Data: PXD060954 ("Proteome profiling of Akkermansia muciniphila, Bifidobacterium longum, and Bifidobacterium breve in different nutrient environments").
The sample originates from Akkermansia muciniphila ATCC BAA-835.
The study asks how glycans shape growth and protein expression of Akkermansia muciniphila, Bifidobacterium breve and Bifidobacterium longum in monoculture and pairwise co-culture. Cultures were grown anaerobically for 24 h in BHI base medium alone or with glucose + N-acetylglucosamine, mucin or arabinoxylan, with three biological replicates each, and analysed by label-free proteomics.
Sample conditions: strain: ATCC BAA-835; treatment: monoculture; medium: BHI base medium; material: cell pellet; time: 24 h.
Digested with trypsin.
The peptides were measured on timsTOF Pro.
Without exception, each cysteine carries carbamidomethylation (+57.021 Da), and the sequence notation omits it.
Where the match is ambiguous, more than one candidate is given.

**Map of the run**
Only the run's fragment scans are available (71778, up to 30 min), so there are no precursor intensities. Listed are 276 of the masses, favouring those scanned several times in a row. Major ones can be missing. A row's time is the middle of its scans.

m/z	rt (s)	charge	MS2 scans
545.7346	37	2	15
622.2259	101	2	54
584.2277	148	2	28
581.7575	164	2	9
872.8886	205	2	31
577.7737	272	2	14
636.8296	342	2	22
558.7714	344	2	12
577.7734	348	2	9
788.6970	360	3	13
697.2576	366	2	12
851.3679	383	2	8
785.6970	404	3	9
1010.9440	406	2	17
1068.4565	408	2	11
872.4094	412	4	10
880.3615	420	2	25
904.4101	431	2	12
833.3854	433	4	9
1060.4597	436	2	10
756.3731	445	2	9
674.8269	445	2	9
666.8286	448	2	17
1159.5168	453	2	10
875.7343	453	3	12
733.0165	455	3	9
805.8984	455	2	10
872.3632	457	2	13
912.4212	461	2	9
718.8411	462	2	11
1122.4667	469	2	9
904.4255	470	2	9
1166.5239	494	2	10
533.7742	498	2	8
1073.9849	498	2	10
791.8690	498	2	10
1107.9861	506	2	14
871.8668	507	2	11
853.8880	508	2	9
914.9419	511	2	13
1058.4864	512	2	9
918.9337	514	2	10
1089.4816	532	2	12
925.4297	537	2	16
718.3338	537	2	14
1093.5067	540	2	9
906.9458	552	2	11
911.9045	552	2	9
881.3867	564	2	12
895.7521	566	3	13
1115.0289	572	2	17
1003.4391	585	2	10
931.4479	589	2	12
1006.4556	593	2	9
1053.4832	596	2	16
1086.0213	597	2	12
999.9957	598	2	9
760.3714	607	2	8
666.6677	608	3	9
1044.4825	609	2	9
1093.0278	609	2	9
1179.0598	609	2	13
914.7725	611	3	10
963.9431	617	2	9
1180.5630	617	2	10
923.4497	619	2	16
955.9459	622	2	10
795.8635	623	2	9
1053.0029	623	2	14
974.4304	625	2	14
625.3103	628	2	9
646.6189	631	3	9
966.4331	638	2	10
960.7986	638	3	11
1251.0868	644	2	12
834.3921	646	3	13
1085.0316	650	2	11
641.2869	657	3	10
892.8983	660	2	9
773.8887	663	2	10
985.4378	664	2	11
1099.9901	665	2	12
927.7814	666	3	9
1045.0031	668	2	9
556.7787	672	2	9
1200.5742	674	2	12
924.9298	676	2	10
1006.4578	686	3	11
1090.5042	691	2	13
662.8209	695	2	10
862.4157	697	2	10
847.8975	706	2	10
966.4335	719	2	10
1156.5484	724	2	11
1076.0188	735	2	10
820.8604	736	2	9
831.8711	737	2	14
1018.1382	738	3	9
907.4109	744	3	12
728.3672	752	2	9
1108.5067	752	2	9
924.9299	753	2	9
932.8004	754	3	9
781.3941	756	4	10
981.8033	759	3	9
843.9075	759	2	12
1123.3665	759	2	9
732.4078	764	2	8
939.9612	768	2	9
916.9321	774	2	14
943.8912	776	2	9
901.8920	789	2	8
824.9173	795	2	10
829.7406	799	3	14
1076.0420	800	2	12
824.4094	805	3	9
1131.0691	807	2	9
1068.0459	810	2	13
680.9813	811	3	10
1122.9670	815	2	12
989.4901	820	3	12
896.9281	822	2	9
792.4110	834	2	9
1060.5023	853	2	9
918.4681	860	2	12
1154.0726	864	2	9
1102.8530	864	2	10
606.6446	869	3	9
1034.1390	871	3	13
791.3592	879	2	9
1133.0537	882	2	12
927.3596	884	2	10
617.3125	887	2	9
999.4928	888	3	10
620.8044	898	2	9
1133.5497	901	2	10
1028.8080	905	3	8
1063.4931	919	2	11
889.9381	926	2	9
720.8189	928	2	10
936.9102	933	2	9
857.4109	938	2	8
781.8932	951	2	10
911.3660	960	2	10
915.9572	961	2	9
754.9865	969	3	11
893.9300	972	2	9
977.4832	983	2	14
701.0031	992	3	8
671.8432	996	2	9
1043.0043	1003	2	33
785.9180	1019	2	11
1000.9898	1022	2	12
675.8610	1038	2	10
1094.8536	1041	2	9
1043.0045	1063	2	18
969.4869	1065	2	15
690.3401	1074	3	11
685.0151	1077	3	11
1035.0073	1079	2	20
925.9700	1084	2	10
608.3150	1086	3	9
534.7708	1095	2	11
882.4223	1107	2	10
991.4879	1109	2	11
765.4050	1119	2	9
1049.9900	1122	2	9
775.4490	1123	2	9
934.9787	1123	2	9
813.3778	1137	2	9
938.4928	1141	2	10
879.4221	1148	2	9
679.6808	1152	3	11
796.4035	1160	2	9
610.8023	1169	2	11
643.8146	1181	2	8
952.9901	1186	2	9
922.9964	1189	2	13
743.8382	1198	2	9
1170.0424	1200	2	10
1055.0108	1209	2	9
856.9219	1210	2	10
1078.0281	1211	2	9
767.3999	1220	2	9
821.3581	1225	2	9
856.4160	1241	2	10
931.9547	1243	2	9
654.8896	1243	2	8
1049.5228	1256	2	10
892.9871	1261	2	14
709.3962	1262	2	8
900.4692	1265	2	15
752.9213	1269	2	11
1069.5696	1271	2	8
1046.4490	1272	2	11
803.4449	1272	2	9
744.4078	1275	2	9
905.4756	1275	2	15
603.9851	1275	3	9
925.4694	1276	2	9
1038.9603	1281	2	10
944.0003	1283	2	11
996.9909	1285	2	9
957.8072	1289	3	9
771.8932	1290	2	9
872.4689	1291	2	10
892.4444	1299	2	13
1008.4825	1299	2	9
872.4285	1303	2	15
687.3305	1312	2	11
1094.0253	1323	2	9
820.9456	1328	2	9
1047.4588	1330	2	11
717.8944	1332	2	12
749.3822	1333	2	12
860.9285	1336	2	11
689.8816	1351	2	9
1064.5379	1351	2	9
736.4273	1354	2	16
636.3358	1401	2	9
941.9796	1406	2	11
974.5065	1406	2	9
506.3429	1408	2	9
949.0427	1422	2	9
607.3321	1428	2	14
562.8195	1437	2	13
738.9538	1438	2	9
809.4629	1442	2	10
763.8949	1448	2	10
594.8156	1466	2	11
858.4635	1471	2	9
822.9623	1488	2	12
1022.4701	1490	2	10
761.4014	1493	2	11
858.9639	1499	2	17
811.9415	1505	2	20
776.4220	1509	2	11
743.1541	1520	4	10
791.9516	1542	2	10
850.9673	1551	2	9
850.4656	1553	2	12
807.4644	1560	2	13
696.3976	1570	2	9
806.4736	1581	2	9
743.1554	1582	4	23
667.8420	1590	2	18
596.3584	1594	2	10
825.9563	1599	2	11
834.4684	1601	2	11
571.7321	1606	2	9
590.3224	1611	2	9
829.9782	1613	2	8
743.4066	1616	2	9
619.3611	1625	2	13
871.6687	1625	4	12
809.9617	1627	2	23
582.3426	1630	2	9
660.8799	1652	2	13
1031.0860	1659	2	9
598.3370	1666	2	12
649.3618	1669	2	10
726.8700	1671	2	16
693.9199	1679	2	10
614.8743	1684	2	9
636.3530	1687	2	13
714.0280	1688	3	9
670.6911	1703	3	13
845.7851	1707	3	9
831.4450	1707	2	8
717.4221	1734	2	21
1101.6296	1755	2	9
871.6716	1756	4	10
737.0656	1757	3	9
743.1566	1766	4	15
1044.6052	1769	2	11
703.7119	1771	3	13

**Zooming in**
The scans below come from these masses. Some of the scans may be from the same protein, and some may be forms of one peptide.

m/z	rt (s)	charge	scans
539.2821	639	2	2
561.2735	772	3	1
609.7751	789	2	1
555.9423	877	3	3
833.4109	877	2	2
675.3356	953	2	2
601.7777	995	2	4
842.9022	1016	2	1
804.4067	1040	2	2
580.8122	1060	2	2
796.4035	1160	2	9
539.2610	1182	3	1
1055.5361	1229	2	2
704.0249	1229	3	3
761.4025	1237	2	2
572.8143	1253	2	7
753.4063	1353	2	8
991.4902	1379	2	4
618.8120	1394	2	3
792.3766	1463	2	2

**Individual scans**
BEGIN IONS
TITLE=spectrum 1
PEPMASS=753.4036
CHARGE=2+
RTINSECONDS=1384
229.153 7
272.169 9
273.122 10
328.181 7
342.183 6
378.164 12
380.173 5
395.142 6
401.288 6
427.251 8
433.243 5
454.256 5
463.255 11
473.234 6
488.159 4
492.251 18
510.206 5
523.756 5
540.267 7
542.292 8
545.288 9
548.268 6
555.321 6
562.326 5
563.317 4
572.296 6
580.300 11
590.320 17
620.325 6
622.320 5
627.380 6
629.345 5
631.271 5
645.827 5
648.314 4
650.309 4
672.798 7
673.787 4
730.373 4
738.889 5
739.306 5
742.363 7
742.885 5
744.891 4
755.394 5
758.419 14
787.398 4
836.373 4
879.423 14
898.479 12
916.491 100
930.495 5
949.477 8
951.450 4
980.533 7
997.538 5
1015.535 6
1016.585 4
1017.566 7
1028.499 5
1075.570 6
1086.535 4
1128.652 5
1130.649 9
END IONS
What each peak is:
272.169: y2
378.164: b3
433.243: int YLVG
473.234: b4-H2O
590.320: b5
627.380: y5
730.373: b7-H2O
744.891: precursor-NH3++
758.419: y6
879.423: b8
898.479: y8-H2O
916.491: y8
997.538: y9-H2O
1128.652: y10
Peptide call: VDYLVGTMIEIPR
Est. probability: 0.90
Not ruled out: none found
Protein: Pyruvate, phosphate dikinase (Amuc_1974, B2UNS1)

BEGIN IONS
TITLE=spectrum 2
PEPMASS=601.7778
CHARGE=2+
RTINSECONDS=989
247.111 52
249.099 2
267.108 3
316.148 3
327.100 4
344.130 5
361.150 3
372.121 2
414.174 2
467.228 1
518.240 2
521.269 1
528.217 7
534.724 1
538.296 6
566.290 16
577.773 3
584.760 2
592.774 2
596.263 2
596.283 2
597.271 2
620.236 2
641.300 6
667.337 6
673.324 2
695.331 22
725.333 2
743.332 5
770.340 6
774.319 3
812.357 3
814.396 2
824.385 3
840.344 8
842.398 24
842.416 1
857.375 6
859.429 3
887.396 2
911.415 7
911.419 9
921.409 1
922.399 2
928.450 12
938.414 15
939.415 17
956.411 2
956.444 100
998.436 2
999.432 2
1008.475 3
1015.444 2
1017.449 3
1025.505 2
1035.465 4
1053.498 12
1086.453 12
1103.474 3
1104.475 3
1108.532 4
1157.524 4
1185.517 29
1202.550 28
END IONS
What each peak is:
247.111: y2
249.099: int HE-H2O
267.108: int HE
316.148: b3
344.130: y3-NH3
361.150: y3
414.174: int HEF
518.240: b9-H2O++
528.217: int HEFN
538.296: a5
566.290: b5
592.774: precursor-H2O++
620.236: y5-NH3
667.337: a6
695.331: b6
774.319: y6
824.385: b7-H2O
842.398: b7
887.396: y7
928.450: a8
939.415: b8-NH3
956.444: b8
998.436: y8-H2O
999.432: y8-H2O 13C
1053.498: b9
1086.453: y9-NH3
1103.474: y9
1104.475: y9 13C
1202.550: precursor
Peptide call: VSELHEFNPM
Est. probability: 0.99
Not ruled out: none found
Protein: Pyruvate, phosphate dikinase (Amuc_1974, B2UNS1)

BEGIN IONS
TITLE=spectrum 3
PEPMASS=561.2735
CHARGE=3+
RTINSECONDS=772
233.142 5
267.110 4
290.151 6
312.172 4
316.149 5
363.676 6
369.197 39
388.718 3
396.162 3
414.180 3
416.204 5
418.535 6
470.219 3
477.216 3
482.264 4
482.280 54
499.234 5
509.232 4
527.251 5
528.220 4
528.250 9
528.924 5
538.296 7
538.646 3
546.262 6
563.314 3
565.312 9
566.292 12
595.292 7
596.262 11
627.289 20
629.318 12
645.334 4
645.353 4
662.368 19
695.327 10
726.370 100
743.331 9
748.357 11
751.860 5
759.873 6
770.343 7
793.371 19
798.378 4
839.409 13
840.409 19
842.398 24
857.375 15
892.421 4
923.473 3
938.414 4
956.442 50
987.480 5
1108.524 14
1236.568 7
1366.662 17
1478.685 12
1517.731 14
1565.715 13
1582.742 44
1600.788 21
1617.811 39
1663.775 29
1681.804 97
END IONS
Relative to scan 2, the neutral mass is about 479.26 Da heavier. The peaks in common include scan 2's b3, b5, b6, b7 and b8. Shifted by that mass: that scan's y2 to 726.370 (y6 here), y3 to 840.409 (y7 here), y7 to 1366.662 (y11 here), y9 to 1582.742 (y13 here).
What each peak is:
312.172: y2
316.149: b3
369.197: y3
470.219: b8-NH3++
482.280: y4
509.232: int ELHE
527.251: b9++
528.220: int HEFN
528.250: y13+++
538.296: a5
566.292: b5
595.292: y10-CH4SO++
627.289: y10++
629.318: y5
662.368: y6-CH4SO
695.327: b6
726.370: y6
748.357: y12++
840.409: y7
842.398: b7
923.473: y8-CH4SO
956.442: b8
987.480: y8
1236.568: y10-NH3
1366.662: y11
1478.685: y12-NH3
1565.715: y13-NH3
1582.742: y13
1681.804: precursor
Peptide call: VSELHEFNPM(ox)LGHR
Est. probability: 0.99
Not ruled out: none found
Protein: Pyruvate, phosphate dikinase (Amuc_1974, B2UNS1)

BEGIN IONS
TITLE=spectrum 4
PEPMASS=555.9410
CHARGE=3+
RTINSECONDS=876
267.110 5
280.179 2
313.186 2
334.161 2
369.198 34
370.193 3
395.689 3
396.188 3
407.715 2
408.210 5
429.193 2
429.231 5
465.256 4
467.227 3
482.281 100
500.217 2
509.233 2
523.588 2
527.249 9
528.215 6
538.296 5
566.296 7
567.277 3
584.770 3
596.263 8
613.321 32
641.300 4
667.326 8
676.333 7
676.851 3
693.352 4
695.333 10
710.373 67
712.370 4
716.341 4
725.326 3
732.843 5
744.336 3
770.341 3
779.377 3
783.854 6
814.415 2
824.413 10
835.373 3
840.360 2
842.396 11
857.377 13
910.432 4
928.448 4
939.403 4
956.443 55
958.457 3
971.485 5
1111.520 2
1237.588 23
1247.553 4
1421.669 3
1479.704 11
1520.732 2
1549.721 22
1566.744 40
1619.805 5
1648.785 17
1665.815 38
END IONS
Against scan 3, the neutral mass is about 16.00 Da lighter. Shared peaks include scan 3's b5, b6, b7, b8, b9++, y3 and y4. Moved by the same mass: scan 3's y5 to 613.321, y6 to 710.373, y7 to 824.413, y8 to 971.485, y13 to 1566.744.
What each peak is:
267.110: int HE
369.198: y3
429.231: b4
465.256: y4-NH3
482.281: y4
509.233: int ELHE
527.249: b9++
528.215: int HEFN
538.296: a5
566.296: b5
613.321: y5
667.326: y11-NH3++
693.352: y6-NH3
695.333: b6
710.373: y6
824.413: y7
842.396: b7
928.448: a8
939.403: b8-NH3
956.443: b8
971.485: y8
1237.588: y10
1479.704: y12
1549.721: y13-NH3
1566.744: y13
1665.815: precursor
Peptide call: VSELHEFNPMLGHR
Est. probability: 0.99
Not ruled out: none found
Protein: Pyruvate, phosphate dikinase (Amuc_1974, B2UNS1)

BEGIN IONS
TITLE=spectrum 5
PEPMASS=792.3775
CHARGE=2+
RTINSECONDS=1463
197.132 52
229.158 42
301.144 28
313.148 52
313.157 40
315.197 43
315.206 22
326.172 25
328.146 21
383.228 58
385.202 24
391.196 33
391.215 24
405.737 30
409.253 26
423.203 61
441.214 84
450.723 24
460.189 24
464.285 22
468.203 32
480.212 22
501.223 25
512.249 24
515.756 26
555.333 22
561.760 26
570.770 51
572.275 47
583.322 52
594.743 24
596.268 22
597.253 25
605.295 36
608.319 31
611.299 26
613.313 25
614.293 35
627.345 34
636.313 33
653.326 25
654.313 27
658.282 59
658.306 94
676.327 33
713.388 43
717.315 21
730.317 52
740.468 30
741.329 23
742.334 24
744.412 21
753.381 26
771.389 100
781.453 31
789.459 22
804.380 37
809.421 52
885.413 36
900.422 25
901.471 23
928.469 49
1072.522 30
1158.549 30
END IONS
What each peak is:
313.157: y2
423.203: y3-H2O
441.214: y3
512.249: y4
596.268: y5-NH3
658.306: b7
742.334: y6
753.381: b8-H2O
771.389: b8
1072.522: b11
Peptide call: AAVTADEIAETAQFF
Est. probability: 0.85
Not ruled out: none of these (0.15)
Protein: Pyruvate, phosphate dikinase (Amuc_1974, B2UNS1)

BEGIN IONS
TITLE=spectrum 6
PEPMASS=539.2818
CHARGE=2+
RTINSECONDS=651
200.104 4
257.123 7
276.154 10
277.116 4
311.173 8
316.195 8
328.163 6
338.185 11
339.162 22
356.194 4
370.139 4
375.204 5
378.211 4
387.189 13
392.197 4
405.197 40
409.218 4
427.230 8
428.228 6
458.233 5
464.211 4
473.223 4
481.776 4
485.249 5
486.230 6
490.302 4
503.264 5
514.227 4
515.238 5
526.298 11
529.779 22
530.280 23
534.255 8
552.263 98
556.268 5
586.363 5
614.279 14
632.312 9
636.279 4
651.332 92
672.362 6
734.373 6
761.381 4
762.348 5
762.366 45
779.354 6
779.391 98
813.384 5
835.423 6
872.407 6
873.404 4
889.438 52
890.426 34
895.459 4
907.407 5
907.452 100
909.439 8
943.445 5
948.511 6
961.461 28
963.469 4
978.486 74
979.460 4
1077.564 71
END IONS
What each peak is:
200.104: int AQ
257.123: int QQ
276.154: y2
277.116: int FE
328.163: int AQQ
356.194: int QQV
375.204: int QVF
387.189: y3-H2O
405.197: y3
409.218: b4-H2O
427.230: b4
526.298: b5
530.280: precursor-H2O++
534.255: y4-H2O
552.263: y4
651.332: y5
761.381: y6-H2O
762.366: y6-NH3
779.391: y6
889.438: y7-H2O
890.426: y7-NH3
907.452: y7
961.461: y8-NH3
978.486: y8
Peptide call: VAQQVFEEK
Est. probability: 0.99
Not ruled out: none found
Protein: Pyruvate, phosphate dikinase (Amuc_1974, B2UNS1)

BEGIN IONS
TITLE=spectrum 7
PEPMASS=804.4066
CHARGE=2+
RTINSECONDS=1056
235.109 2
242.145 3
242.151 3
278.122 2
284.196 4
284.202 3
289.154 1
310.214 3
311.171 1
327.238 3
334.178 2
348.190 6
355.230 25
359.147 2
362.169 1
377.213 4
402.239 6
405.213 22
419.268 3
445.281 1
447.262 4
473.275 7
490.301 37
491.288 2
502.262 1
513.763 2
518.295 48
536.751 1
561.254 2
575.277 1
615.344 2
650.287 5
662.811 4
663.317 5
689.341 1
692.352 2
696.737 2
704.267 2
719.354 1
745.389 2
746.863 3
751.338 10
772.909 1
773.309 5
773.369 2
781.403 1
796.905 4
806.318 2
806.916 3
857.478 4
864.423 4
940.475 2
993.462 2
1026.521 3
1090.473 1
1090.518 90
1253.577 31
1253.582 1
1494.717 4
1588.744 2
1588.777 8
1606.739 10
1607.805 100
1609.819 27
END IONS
What each peak is:
242.151: int GIA
284.196: b3
327.238: a4
348.190: int IAY
355.230: b4
405.213: int GIAY
490.301: a5
518.295: b5
536.751: y9-H2O++
615.344: b6
650.287: y5
662.811: y11++
663.317: y11++ 13C
719.354: y12++
751.338: y6
857.478: b8
864.423: y7
993.462: y8
1026.521: y9-CH4SO
1090.518: y9
1253.582: y10
1494.717: y13
1607.805: precursor
Peptide call: LGIAYPEITEM(ox)QAR
Est. probability: 0.99
Not ruled out: none found
Protein: Pyruvate, phosphate dikinase (Amuc_1974, B2UNS1)

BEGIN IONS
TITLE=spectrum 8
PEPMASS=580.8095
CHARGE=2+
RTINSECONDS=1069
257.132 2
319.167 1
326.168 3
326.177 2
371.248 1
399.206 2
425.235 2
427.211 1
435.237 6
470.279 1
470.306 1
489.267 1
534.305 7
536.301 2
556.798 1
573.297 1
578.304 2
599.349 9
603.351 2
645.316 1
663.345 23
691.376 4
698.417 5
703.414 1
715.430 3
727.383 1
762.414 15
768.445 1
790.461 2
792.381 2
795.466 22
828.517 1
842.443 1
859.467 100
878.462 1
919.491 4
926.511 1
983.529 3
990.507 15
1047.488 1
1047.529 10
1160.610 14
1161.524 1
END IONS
What each peak is:
326.168: int PVE
399.206: b4
425.235: int PVEV
435.237: y3
470.306: y4-CH4SO
534.305: y4
599.349: y5-CH4SO
663.345: y5
698.417: y6-CH4SO
762.414: y6
795.466: y7-CH4SO
842.443: y7-NH3
859.467: y7
926.511: y8-CH4SO
983.529: y9-CH4SO
990.507: y8
1047.529: y9
1160.610: precursor
Peptide call: IGMPVEVIM(ox)R
Est. probability: 0.99
Not ruled out: none found
Protein: Pyruvate, phosphate dikinase (Amuc_1974, B2UNS1)

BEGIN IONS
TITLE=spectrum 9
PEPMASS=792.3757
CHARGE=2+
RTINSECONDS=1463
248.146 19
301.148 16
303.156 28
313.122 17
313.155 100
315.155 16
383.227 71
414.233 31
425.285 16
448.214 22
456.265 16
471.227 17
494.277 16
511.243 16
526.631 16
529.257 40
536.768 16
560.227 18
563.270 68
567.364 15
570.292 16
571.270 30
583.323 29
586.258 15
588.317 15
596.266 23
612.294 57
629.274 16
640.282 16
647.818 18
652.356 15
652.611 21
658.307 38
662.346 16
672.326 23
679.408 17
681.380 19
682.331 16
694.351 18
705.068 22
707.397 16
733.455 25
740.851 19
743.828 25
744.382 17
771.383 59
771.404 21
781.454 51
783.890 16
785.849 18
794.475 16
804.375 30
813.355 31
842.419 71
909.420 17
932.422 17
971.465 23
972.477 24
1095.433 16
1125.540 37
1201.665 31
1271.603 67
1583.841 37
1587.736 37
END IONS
Same precursor as scan 5 and at about the same time. Shared peaks include scan 5's b7, b8 and y2.
What each peak is:
301.148: int TAQ
313.155: y2
414.233: b5
448.214: int TAQF
511.243: b6-H2O
529.257: b6
596.266: y5-NH3
640.282: b7-H2O
658.307: b7
771.383: b8
842.419: b9
909.420: y8-NH3
971.465: b10
972.477: b10 13C
1125.540: b12-H2O
1271.603: b13
Peptide call: AAVTADEIAETAQFF
Est. probability: 0.90
Not ruled out: none found
Protein: Pyruvate, phosphate dikinase (Amuc_1974, B2UNS1)

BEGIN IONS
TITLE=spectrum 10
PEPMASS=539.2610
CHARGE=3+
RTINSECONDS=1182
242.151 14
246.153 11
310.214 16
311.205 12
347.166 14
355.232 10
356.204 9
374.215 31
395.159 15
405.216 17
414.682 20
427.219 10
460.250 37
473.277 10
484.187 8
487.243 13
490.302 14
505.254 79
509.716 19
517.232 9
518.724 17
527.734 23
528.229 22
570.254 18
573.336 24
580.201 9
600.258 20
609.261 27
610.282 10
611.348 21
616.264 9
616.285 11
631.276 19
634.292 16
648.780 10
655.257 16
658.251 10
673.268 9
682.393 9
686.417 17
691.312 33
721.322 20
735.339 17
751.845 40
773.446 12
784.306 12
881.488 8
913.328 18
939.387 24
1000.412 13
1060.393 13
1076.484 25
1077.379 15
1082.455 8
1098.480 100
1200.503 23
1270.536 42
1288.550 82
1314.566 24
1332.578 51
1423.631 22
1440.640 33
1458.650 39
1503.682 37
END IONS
What each peak is:
242.151: int GIA
246.153: y2
355.232: b4
356.204: y3-H2O
374.215: y3
487.243: y4-H2O
505.254: y4
616.285: y5-H2O
631.276: y10++
634.292: y5
735.339: y6
751.845: y13++
1098.480: y9
1314.566: y11-H2O
1332.578: y11
1423.631: b13-H2O
Peptide call: LGIAYPEITEMQAR + an aluminium ion in place of three protons (+23.958 Da) (site open)
Est. probability: 0.90
Not ruled out: none found
Protein: Pyruvate, phosphate dikinase (Amuc_1974, B2UNS1)

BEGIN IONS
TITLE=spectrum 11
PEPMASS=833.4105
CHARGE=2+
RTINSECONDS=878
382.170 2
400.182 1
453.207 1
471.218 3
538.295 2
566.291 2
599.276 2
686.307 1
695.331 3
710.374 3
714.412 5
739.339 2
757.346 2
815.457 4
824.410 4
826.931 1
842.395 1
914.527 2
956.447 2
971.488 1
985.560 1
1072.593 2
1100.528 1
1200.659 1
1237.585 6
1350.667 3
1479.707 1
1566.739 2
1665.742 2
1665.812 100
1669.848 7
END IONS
The same neutral mass as scan 4, in a different charge state and at about the same time. Shared peaks include that scan's b7, b8, y6, y7, y8, y10, y12 and y13.
What each peak is:
538.295: a5
566.291: b5
695.331: b6
710.374: y6
824.410: y7
842.395: b7
956.447: b8
971.488: y8
1100.528: y9
1237.585: y10
1350.667: y11
1479.707: y12
1566.739: y13
1665.812: precursor
Peptide call: VSELHEFNPMLGHR
Est. probability: 0.99
Not ruled out: none found
Protein: Pyruvate, phosphate dikinase (Amuc_1974, B2UNS1)

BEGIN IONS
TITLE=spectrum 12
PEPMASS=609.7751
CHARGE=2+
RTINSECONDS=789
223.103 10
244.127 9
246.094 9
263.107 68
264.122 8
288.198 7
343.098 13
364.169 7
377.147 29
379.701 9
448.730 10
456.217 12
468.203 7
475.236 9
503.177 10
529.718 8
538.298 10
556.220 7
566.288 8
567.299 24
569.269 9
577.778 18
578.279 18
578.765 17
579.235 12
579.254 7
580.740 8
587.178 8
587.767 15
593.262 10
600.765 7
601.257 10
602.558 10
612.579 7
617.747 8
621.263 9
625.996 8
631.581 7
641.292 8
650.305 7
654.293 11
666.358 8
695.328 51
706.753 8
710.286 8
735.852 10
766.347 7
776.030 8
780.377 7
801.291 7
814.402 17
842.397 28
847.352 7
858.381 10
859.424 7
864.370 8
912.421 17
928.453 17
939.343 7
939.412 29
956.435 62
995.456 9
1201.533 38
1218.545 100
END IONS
Against scan 2, this peptide measures about 15.99 Da heavier. The peaks in common include scan 2's b5, b6, b7 and b8. Shifted by that mass: that scan's y2 to 263.107, y3 to 377.147.
What each peak is:
263.107: y2
377.147: y3
566.288: b5
600.765: precursor-H2O++
601.257: precursor-NH3++
695.328: b6
814.402: a7
842.397: b7
939.412: b8-NH3
956.435: b8
Peptide call: VSELHEFNPM(ox)
Est. probability: 0.55
Not ruled out: none of these (0.45)
Protein: Pyruvate, phosphate dikinase (Amuc_1974, B2UNS1), if the peptide is right

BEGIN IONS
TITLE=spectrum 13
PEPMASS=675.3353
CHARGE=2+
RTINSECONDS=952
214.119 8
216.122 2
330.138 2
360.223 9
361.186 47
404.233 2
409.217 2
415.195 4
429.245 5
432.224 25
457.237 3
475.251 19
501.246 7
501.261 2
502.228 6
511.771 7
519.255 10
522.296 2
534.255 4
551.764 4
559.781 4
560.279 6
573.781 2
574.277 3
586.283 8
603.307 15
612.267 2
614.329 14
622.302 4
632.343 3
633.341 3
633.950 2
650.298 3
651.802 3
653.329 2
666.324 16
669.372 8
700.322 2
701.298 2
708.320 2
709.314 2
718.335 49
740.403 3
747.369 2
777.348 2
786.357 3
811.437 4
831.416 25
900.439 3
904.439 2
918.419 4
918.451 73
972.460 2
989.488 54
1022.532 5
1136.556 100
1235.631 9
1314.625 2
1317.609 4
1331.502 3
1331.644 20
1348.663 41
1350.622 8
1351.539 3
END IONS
What each peak is:
214.119: b2
360.223: y4
361.186: b3
415.195: b4-NH3
432.224: b4
475.251: y5
501.246: b5-H2O
502.228: b5-NH3
519.255: b5
559.781: y11-H2O++
586.283: y6-NH3
603.307: y6
614.329: b6-H2O
632.343: b6
700.322: y7-H2O
718.335: y7
747.369: b7
831.416: y8
900.439: y9-H2O
918.451: y9
989.488: y10
1136.556: y11
1235.631: y12
Peptide call: NVFASIDQN(deam)GVGK
Est. probability: 0.99
Not ruled out: none found
Protein: Pyruvate, phosphate dikinase (Amuc_1974, B2UNS1)

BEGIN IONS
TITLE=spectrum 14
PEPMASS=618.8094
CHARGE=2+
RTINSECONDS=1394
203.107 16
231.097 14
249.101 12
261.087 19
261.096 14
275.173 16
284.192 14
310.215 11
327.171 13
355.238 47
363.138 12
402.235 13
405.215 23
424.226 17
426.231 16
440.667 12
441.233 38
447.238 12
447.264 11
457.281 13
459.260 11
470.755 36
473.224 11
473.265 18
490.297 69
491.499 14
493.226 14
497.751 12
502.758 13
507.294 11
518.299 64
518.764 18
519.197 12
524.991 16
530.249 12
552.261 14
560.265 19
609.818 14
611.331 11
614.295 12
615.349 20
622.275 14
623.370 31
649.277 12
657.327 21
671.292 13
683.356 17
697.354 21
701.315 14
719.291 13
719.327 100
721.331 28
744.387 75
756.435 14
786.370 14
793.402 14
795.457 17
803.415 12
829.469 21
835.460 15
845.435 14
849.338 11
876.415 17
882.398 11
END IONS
Relative to scan 7, the neutral mass is about 371.19 Da lighter. The peaks in common include that scan's b3, b4, b5 and b6. Shifted by that mass: scan 7's y7 to 493.226 (y4 here), y8 to 622.275 (y5 here), y9 to 719.327 (y6 here), y10 to 882.398 (y7 here).
What each peak is:
261.087: y2-H2O
284.192: b3
355.238: b4
405.215: int GIAY
441.233: int PEIT
473.224: int EITE
493.226: y4
518.299: b5
609.818: precursor-H2O++
615.349: b6
622.275: y5
701.315: y6-H2O
719.327: y6
744.387: b7
882.398: y7
Peptide call: LGIAYPEITEM
Est. probability: 0.98
Not ruled out: none found
Protein: Pyruvate, phosphate dikinase (Amuc_1974, B2UNS1)

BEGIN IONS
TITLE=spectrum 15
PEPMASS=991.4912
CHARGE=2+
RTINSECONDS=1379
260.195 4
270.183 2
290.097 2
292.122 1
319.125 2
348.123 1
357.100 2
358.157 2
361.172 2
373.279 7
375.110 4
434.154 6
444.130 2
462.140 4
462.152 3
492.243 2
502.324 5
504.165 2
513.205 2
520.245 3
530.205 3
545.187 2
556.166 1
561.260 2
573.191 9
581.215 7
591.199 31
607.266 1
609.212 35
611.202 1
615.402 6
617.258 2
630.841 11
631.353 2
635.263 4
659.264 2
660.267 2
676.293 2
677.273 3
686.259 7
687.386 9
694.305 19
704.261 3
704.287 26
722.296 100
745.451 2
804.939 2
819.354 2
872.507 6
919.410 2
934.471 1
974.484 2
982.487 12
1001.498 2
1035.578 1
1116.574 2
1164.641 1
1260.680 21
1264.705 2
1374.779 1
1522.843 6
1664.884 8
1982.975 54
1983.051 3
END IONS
What each peak is:
260.195: y2
290.097: a3
357.100: b4-H2O
373.279: y3
375.110: b4
434.154: a5
444.130: b5-H2O
462.152: b5
502.324: y4
581.215: a6
591.199: b6-H2O
609.212: b6
615.402: y5
630.841: y10++
687.386: y11++
694.305: a7
704.287: b7-H2O
722.296: b7
819.354: b8
872.507: y7
982.487: precursor-H2O++
1035.578: y8
1260.680: y10
1664.884: y14
Peptide call: DDSGSFLPQYQELEIIK
Est. probability: 0.99
Not ruled out: none found
Protein: Pyruvate, phosphate dikinase (Amuc_1974, B2UNS1)

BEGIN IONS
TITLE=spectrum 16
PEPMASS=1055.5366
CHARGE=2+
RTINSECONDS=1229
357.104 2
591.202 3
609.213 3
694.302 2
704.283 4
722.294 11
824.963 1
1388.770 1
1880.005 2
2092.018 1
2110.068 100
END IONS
Relative to scan 15, this peptide measures about 128.09 Da heavier. Recurring here: scan 15's b6 and b7. Shifted by that mass: that scan's y10 to 1388.770 (y11 here).
What each peak is:
357.104: b4-H2O
591.202: b6-H2O
609.213: b6
694.302: a7
704.283: b7-H2O
722.294: b7
824.963: y13++
1388.770: y11
1880.005: y16
2110.068: precursor
Peptide call: DDSGSFLPQYQELEIIKK
Est. probability: 0.60
Not ruled out: none of these (0.40)
Protein: Pyruvate, phosphate dikinase (Amuc_1974, B2UNS1), if the peptide is right

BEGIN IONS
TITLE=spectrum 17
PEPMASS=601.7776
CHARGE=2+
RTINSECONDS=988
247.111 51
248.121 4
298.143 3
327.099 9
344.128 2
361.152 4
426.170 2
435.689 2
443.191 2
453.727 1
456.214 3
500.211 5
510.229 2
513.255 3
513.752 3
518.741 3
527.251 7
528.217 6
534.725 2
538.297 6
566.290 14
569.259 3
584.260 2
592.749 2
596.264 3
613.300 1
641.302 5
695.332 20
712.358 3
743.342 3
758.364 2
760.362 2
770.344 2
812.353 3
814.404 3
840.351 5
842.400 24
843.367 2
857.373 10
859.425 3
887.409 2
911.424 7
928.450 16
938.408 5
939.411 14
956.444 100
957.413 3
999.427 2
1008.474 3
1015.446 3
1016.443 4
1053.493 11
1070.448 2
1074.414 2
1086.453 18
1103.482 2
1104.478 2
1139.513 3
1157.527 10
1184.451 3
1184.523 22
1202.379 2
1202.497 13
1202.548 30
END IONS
Same precursor as scan 2 and at about the same time. The peaks in common include that scan's b6, b7, b8, b9, y2, y3, y7 and y9.
What each peak is:
247.111: y2
344.128: y3-NH3
361.152: y3
435.689: y7-NH3++
500.211: y8-NH3++
518.741: b9-NH3++
527.251: b9++
528.217: int HEFN
538.297: a5
566.290: b5
695.332: b6
814.404: a7
842.400: b7
887.409: y7
928.450: a8
939.411: b8-NH3
956.444: b8
999.427: y8-NH3
1016.443: y8
1053.493: b9
1086.453: y9-NH3
1103.482: y9
1104.478: y9 13C
1202.548: precursor
Peptide call: VSELHEFNPM
Est. probability: 0.99
Not ruled out: none found
Protein: Pyruvate, phosphate dikinase (Amuc_1974, B2UNS1)

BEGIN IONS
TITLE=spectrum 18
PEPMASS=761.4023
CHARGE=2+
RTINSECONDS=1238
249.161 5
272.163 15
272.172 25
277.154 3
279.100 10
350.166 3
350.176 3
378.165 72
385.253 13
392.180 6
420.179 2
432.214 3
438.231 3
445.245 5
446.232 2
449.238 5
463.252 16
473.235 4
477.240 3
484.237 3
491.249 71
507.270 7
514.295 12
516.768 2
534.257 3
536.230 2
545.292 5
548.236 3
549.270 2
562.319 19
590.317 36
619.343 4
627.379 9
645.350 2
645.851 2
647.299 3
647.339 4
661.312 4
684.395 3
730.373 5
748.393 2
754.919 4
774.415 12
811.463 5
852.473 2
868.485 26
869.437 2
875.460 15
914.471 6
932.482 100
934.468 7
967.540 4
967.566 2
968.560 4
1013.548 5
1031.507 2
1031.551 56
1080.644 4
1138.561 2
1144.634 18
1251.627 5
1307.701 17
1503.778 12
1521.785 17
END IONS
Against scan 1, the neutral mass is about 16.00 Da heavier. Shared peaks include that scan's b3, b5, y2 and y5. Shifted by that mass: that scan's y6 to 774.415, y8 to 932.482, y10 to 1144.634.
What each peak is:
249.161: int YL-CO
272.172: y2
277.154: int YL
378.165: b3
385.253: y3
392.180: int DYL
438.231: y7++
463.252: a4
473.235: b4-H2O
491.249: b4
507.270: y9-H2O++
514.295: y4
562.319: a5
590.317: b5
619.343: a6
627.379: y5
645.350: y11-H2O++
645.851: y11-H2O++ 13C
647.339: b6
730.373: b7-H2O
748.393: b7
774.415: y6
811.463: y7-CH4SO
868.485: y8-CH4SO
875.460: y7
914.471: y8-H2O
932.482: y8
1013.548: y9-H2O
1031.551: y9
1080.644: y10-CH4SO
1144.634: y10
1307.701: y11
1521.785: precursor
Peptide call: VDYLVGTM(ox)IEIPR
Est. probability: 0.99
Not ruled out: none found
Protein: Pyruvate, phosphate dikinase (Amuc_1974, B2UNS1)

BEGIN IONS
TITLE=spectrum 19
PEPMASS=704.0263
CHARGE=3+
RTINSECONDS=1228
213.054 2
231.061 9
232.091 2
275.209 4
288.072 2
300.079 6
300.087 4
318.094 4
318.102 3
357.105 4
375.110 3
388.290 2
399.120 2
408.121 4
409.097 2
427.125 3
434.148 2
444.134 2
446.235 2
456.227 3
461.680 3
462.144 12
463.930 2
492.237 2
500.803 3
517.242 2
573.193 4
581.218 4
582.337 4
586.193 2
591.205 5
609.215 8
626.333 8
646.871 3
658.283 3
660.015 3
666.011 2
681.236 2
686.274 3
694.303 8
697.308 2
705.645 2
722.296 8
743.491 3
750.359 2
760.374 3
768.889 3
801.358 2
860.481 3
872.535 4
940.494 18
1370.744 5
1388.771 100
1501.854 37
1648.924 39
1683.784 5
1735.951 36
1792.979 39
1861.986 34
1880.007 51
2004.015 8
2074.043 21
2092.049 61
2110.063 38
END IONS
Compared with scan 15, the neutral mass is about 128.09 Da heavier. Shared peaks include scan 15's b4, b5, b6 and b7. Moved by the same mass: scan 15's y2 to 388.290 (y3 here), y5 to 743.491 (y6 here), y10 to 1388.771 (y11 here), y14 to 1792.979 (y15 here).
What each peak is:
213.054: b2-H2O
231.061: b2
232.091: int SGS
275.209: y2
300.079: b3-H2O
318.094: b3
357.105: b4-H2O
375.110: b4
388.290: y3
434.148: a5
444.134: b5-H2O
462.144: b5
500.803: y8++
517.242: int PQYQ
581.218: a6
582.337: y9++
591.205: b6-H2O
609.215: b6
694.303: a7
722.296: b7
743.491: y6
872.535: y7
940.494: y16++
1370.744: y11-H2O
1388.771: y11
1501.854: y12
1648.924: y13
1735.951: y14
1792.979: y15
1861.986: y16-H2O
1880.007: y16
2110.063: precursor
Peptide call: DDSGSFLPQYQELEIIKK
Est. probability: 0.99
Not ruled out: none found
Protein: Pyruvate, phosphate dikinase (Amuc_1974, B2UNS1)

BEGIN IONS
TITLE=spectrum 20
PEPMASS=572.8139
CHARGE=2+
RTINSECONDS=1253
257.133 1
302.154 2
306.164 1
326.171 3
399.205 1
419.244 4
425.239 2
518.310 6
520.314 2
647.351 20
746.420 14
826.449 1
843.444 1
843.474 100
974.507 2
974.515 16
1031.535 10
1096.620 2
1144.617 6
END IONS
Against scan 8, this peptide measures about 15.99 Da lighter. Recurring here: scan 8's b4. Moved by the same mass: scan 8's y3 to 419.244, y4 to 518.310, y5 to 647.351, y6 to 746.420, y7 to 843.474.
What each peak is:
302.154: b3
306.164: y2
326.171: int PVE
399.205: b4
419.244: y3
425.239: int PVEV
518.310: y4
647.351: y5
746.420: y6
826.449: y7-NH3
843.474: y7
974.515: y8
1031.535: y9
1144.617: precursor
Peptide call: IGMPVEVIMR
Est. probability: 0.99
Not ruled out: none found
Protein: Pyruvate, phosphate dikinase (Amuc_1974, B2UNS1)

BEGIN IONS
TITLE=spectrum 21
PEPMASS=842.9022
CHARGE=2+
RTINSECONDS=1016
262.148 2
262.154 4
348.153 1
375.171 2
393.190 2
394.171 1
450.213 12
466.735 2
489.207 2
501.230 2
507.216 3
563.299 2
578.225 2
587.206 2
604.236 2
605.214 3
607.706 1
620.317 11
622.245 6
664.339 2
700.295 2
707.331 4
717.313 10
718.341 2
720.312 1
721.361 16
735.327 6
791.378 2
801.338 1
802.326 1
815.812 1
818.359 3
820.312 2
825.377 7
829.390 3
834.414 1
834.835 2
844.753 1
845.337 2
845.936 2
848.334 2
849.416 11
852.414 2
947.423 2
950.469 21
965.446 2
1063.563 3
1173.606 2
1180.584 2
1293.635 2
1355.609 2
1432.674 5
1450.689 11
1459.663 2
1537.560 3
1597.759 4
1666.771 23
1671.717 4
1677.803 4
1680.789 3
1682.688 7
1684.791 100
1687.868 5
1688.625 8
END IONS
What each peak is:
262.148: y2
375.171: b4-H2O
393.190: y3
450.213: y4
466.735: y9-H2O++
489.207: b5-H2O
507.216: b5
563.299: y5
604.236: b6-H2O
605.214: b6-NH3
620.317: y6
622.245: b6
707.331: a7
717.313: b7-H2O
721.361: y7
735.327: b7
818.359: b8-H2O
849.416: y8
950.469: y9
1063.563: y10
1432.674: y14-H2O
1450.689: y14
1597.759: y15
1684.791: precursor
Peptide call: SFGTNDLTQTGLGMSR
Est. probability: 0.99
Not ruled out: none found
Protein: Pyruvate, phosphate dikinase (Amuc_1974, B2UNS1)

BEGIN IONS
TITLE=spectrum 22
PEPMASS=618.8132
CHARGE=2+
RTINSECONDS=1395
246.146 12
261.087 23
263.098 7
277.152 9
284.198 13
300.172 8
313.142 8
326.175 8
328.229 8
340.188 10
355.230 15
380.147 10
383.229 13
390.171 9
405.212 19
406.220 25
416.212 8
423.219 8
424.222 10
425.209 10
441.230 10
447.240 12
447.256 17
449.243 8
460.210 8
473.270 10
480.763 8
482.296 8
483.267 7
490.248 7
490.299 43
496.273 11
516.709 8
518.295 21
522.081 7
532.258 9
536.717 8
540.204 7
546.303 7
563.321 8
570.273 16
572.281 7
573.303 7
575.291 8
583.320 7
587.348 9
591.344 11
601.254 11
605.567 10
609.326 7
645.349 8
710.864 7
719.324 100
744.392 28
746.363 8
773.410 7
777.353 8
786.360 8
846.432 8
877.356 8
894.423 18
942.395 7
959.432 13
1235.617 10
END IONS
The same precursor as scan 14 and at about the same time. Shared peaks include scan 14's b3, b4, b5, b7 and y6.
What each peak is:
261.087: y2-H2O
284.198: b3
340.188: int PEI
355.230: b4
380.147: y3
405.212: int GIAY
441.230: int PEIT
490.299: a5
518.295: b5
570.273: int PEITE
719.324: y6
744.392: b7
Peptide call: LGIAYPEITEM
Est. probability: 0.99
Not ruled out: none found
Protein: Pyruvate, phosphate dikinase (Amuc_1974, B2UNS1)

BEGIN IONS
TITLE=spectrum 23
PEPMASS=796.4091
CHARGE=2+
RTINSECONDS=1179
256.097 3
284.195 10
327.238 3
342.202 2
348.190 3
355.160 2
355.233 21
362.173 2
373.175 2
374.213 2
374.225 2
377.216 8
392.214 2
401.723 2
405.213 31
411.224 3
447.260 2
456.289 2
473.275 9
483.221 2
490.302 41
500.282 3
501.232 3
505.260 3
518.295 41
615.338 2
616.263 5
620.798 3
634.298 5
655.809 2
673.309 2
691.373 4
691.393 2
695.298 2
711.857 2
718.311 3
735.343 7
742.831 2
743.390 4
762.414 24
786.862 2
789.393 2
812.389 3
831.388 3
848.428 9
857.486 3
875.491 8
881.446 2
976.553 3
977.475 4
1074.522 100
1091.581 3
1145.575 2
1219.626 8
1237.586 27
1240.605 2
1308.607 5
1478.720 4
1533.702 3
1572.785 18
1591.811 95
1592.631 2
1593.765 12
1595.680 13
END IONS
Relative to scan 7, this peptide measures about 16.00 Da lighter. Shared peaks include scan 7's b3, b4 and b5. Shifted by that mass: that scan's y5 to 634.298, y6 to 735.343, y7 to 848.428, y8 to 977.475, y9 to 1074.522.
What each peak is:
284.195: b3
327.238: a4
348.190: int IAY
355.233: b4
374.213: y3
405.213: int GIAY
490.302: a5
500.282: b5-H2O
505.260: y4
518.295: b5
634.298: y5
718.311: y6-NH3
735.343: y6
848.428: y7
977.475: y8
1074.522: y9
1237.586: y10
1308.607: y11
1478.720: y13
1591.811: precursor
Peptide call: LGIAYPEITEMQAR
Est. probability: 0.99
Not ruled out: none found
Protein: Pyruvate, phosphate dikinase (Amuc_1974, B2UNS1)
Probably mixed in: GESVQDTIATLQAMK, 2+, precursor 796.41. Ions: b5 501.232, y7 762.414, y9 976.553, y11 1219.626

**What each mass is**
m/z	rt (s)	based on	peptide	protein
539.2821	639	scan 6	VAQQVFEEK	Pyruvate, phosphate dikinase (B2UNS1)
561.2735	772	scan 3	VSELHEFNPM(ox)LGHR	Pyruvate, phosphate dikinase (B2UNS1)
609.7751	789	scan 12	VSELHEFNPM(ox) (uncertain)	Pyruvate, phosphate dikinase (B2UNS1), if the peptide is right
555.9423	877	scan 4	VSELHEFNPMLGHR	Pyruvate, phosphate dikinase (B2UNS1)
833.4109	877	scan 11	VSELHEFNPMLGHR	Pyruvate, phosphate dikinase (B2UNS1)
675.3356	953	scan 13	NVFASIDQN(deam)GVGK	Pyruvate, phosphate dikinase (B2UNS1)
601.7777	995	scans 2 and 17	VSELHEFNPM	Pyruvate, phosphate dikinase (B2UNS1)
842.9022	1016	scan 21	SFGTNDLTQTGLGMSR	Pyruvate, phosphate dikinase (B2UNS1)
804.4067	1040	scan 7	LGIAYPEITEM(ox)QAR	Pyruvate, phosphate dikinase (B2UNS1)
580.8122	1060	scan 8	IGMPVEVIM(ox)R	Pyruvate, phosphate dikinase (B2UNS1)
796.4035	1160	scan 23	LGIAYPEITEMQAR	Pyruvate, phosphate dikinase (B2UNS1)
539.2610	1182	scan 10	LGIAYPEITEMQAR, carrying an aluminium ion in place of three protons (+23.958 Da) at an undetermined site	Pyruvate, phosphate dikinase (B2UNS1)
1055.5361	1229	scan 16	DDSGSFLPQYQELEIIKK (uncertain)	Pyruvate, phosphate dikinase (B2UNS1), if the peptide is right
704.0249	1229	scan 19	DDSGSFLPQYQELEIIKK	Pyruvate, phosphate dikinase (B2UNS1)
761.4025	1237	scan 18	VDYLVGTM(ox)IEIPR	Pyruvate, phosphate dikinase (B2UNS1)
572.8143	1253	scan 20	IGMPVEVIMR	Pyruvate, phosphate dikinase (B2UNS1)
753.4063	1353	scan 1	VDYLVGTMIEIPR	Pyruvate, phosphate dikinase (B2UNS1)
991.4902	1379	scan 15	DDSGSFLPQYQELEIIK	Pyruvate, phosphate dikinase (B2UNS1)
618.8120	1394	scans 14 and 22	LGIAYPEITEM	Pyruvate, phosphate dikinase (B2UNS1)
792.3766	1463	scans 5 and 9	AAVTADEIAETAQFF	Pyruvate, phosphate dikinase (B2UNS1)

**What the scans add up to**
- Scans 1, 2, 3, 4, 5, 6, 7, 8, 9, 10, 11, 13, 14, 15, 17, 18, 19, 20, 21, 22 and 23: 12 peptides of Pyruvate, phosphate dikinase (Amuc_1974, B2UNS1). These scans cover residues 681-690, 692-705, 709-722, 764-772 and 776-850 of its 914 residues. Scans 12 and 16 may belong here too.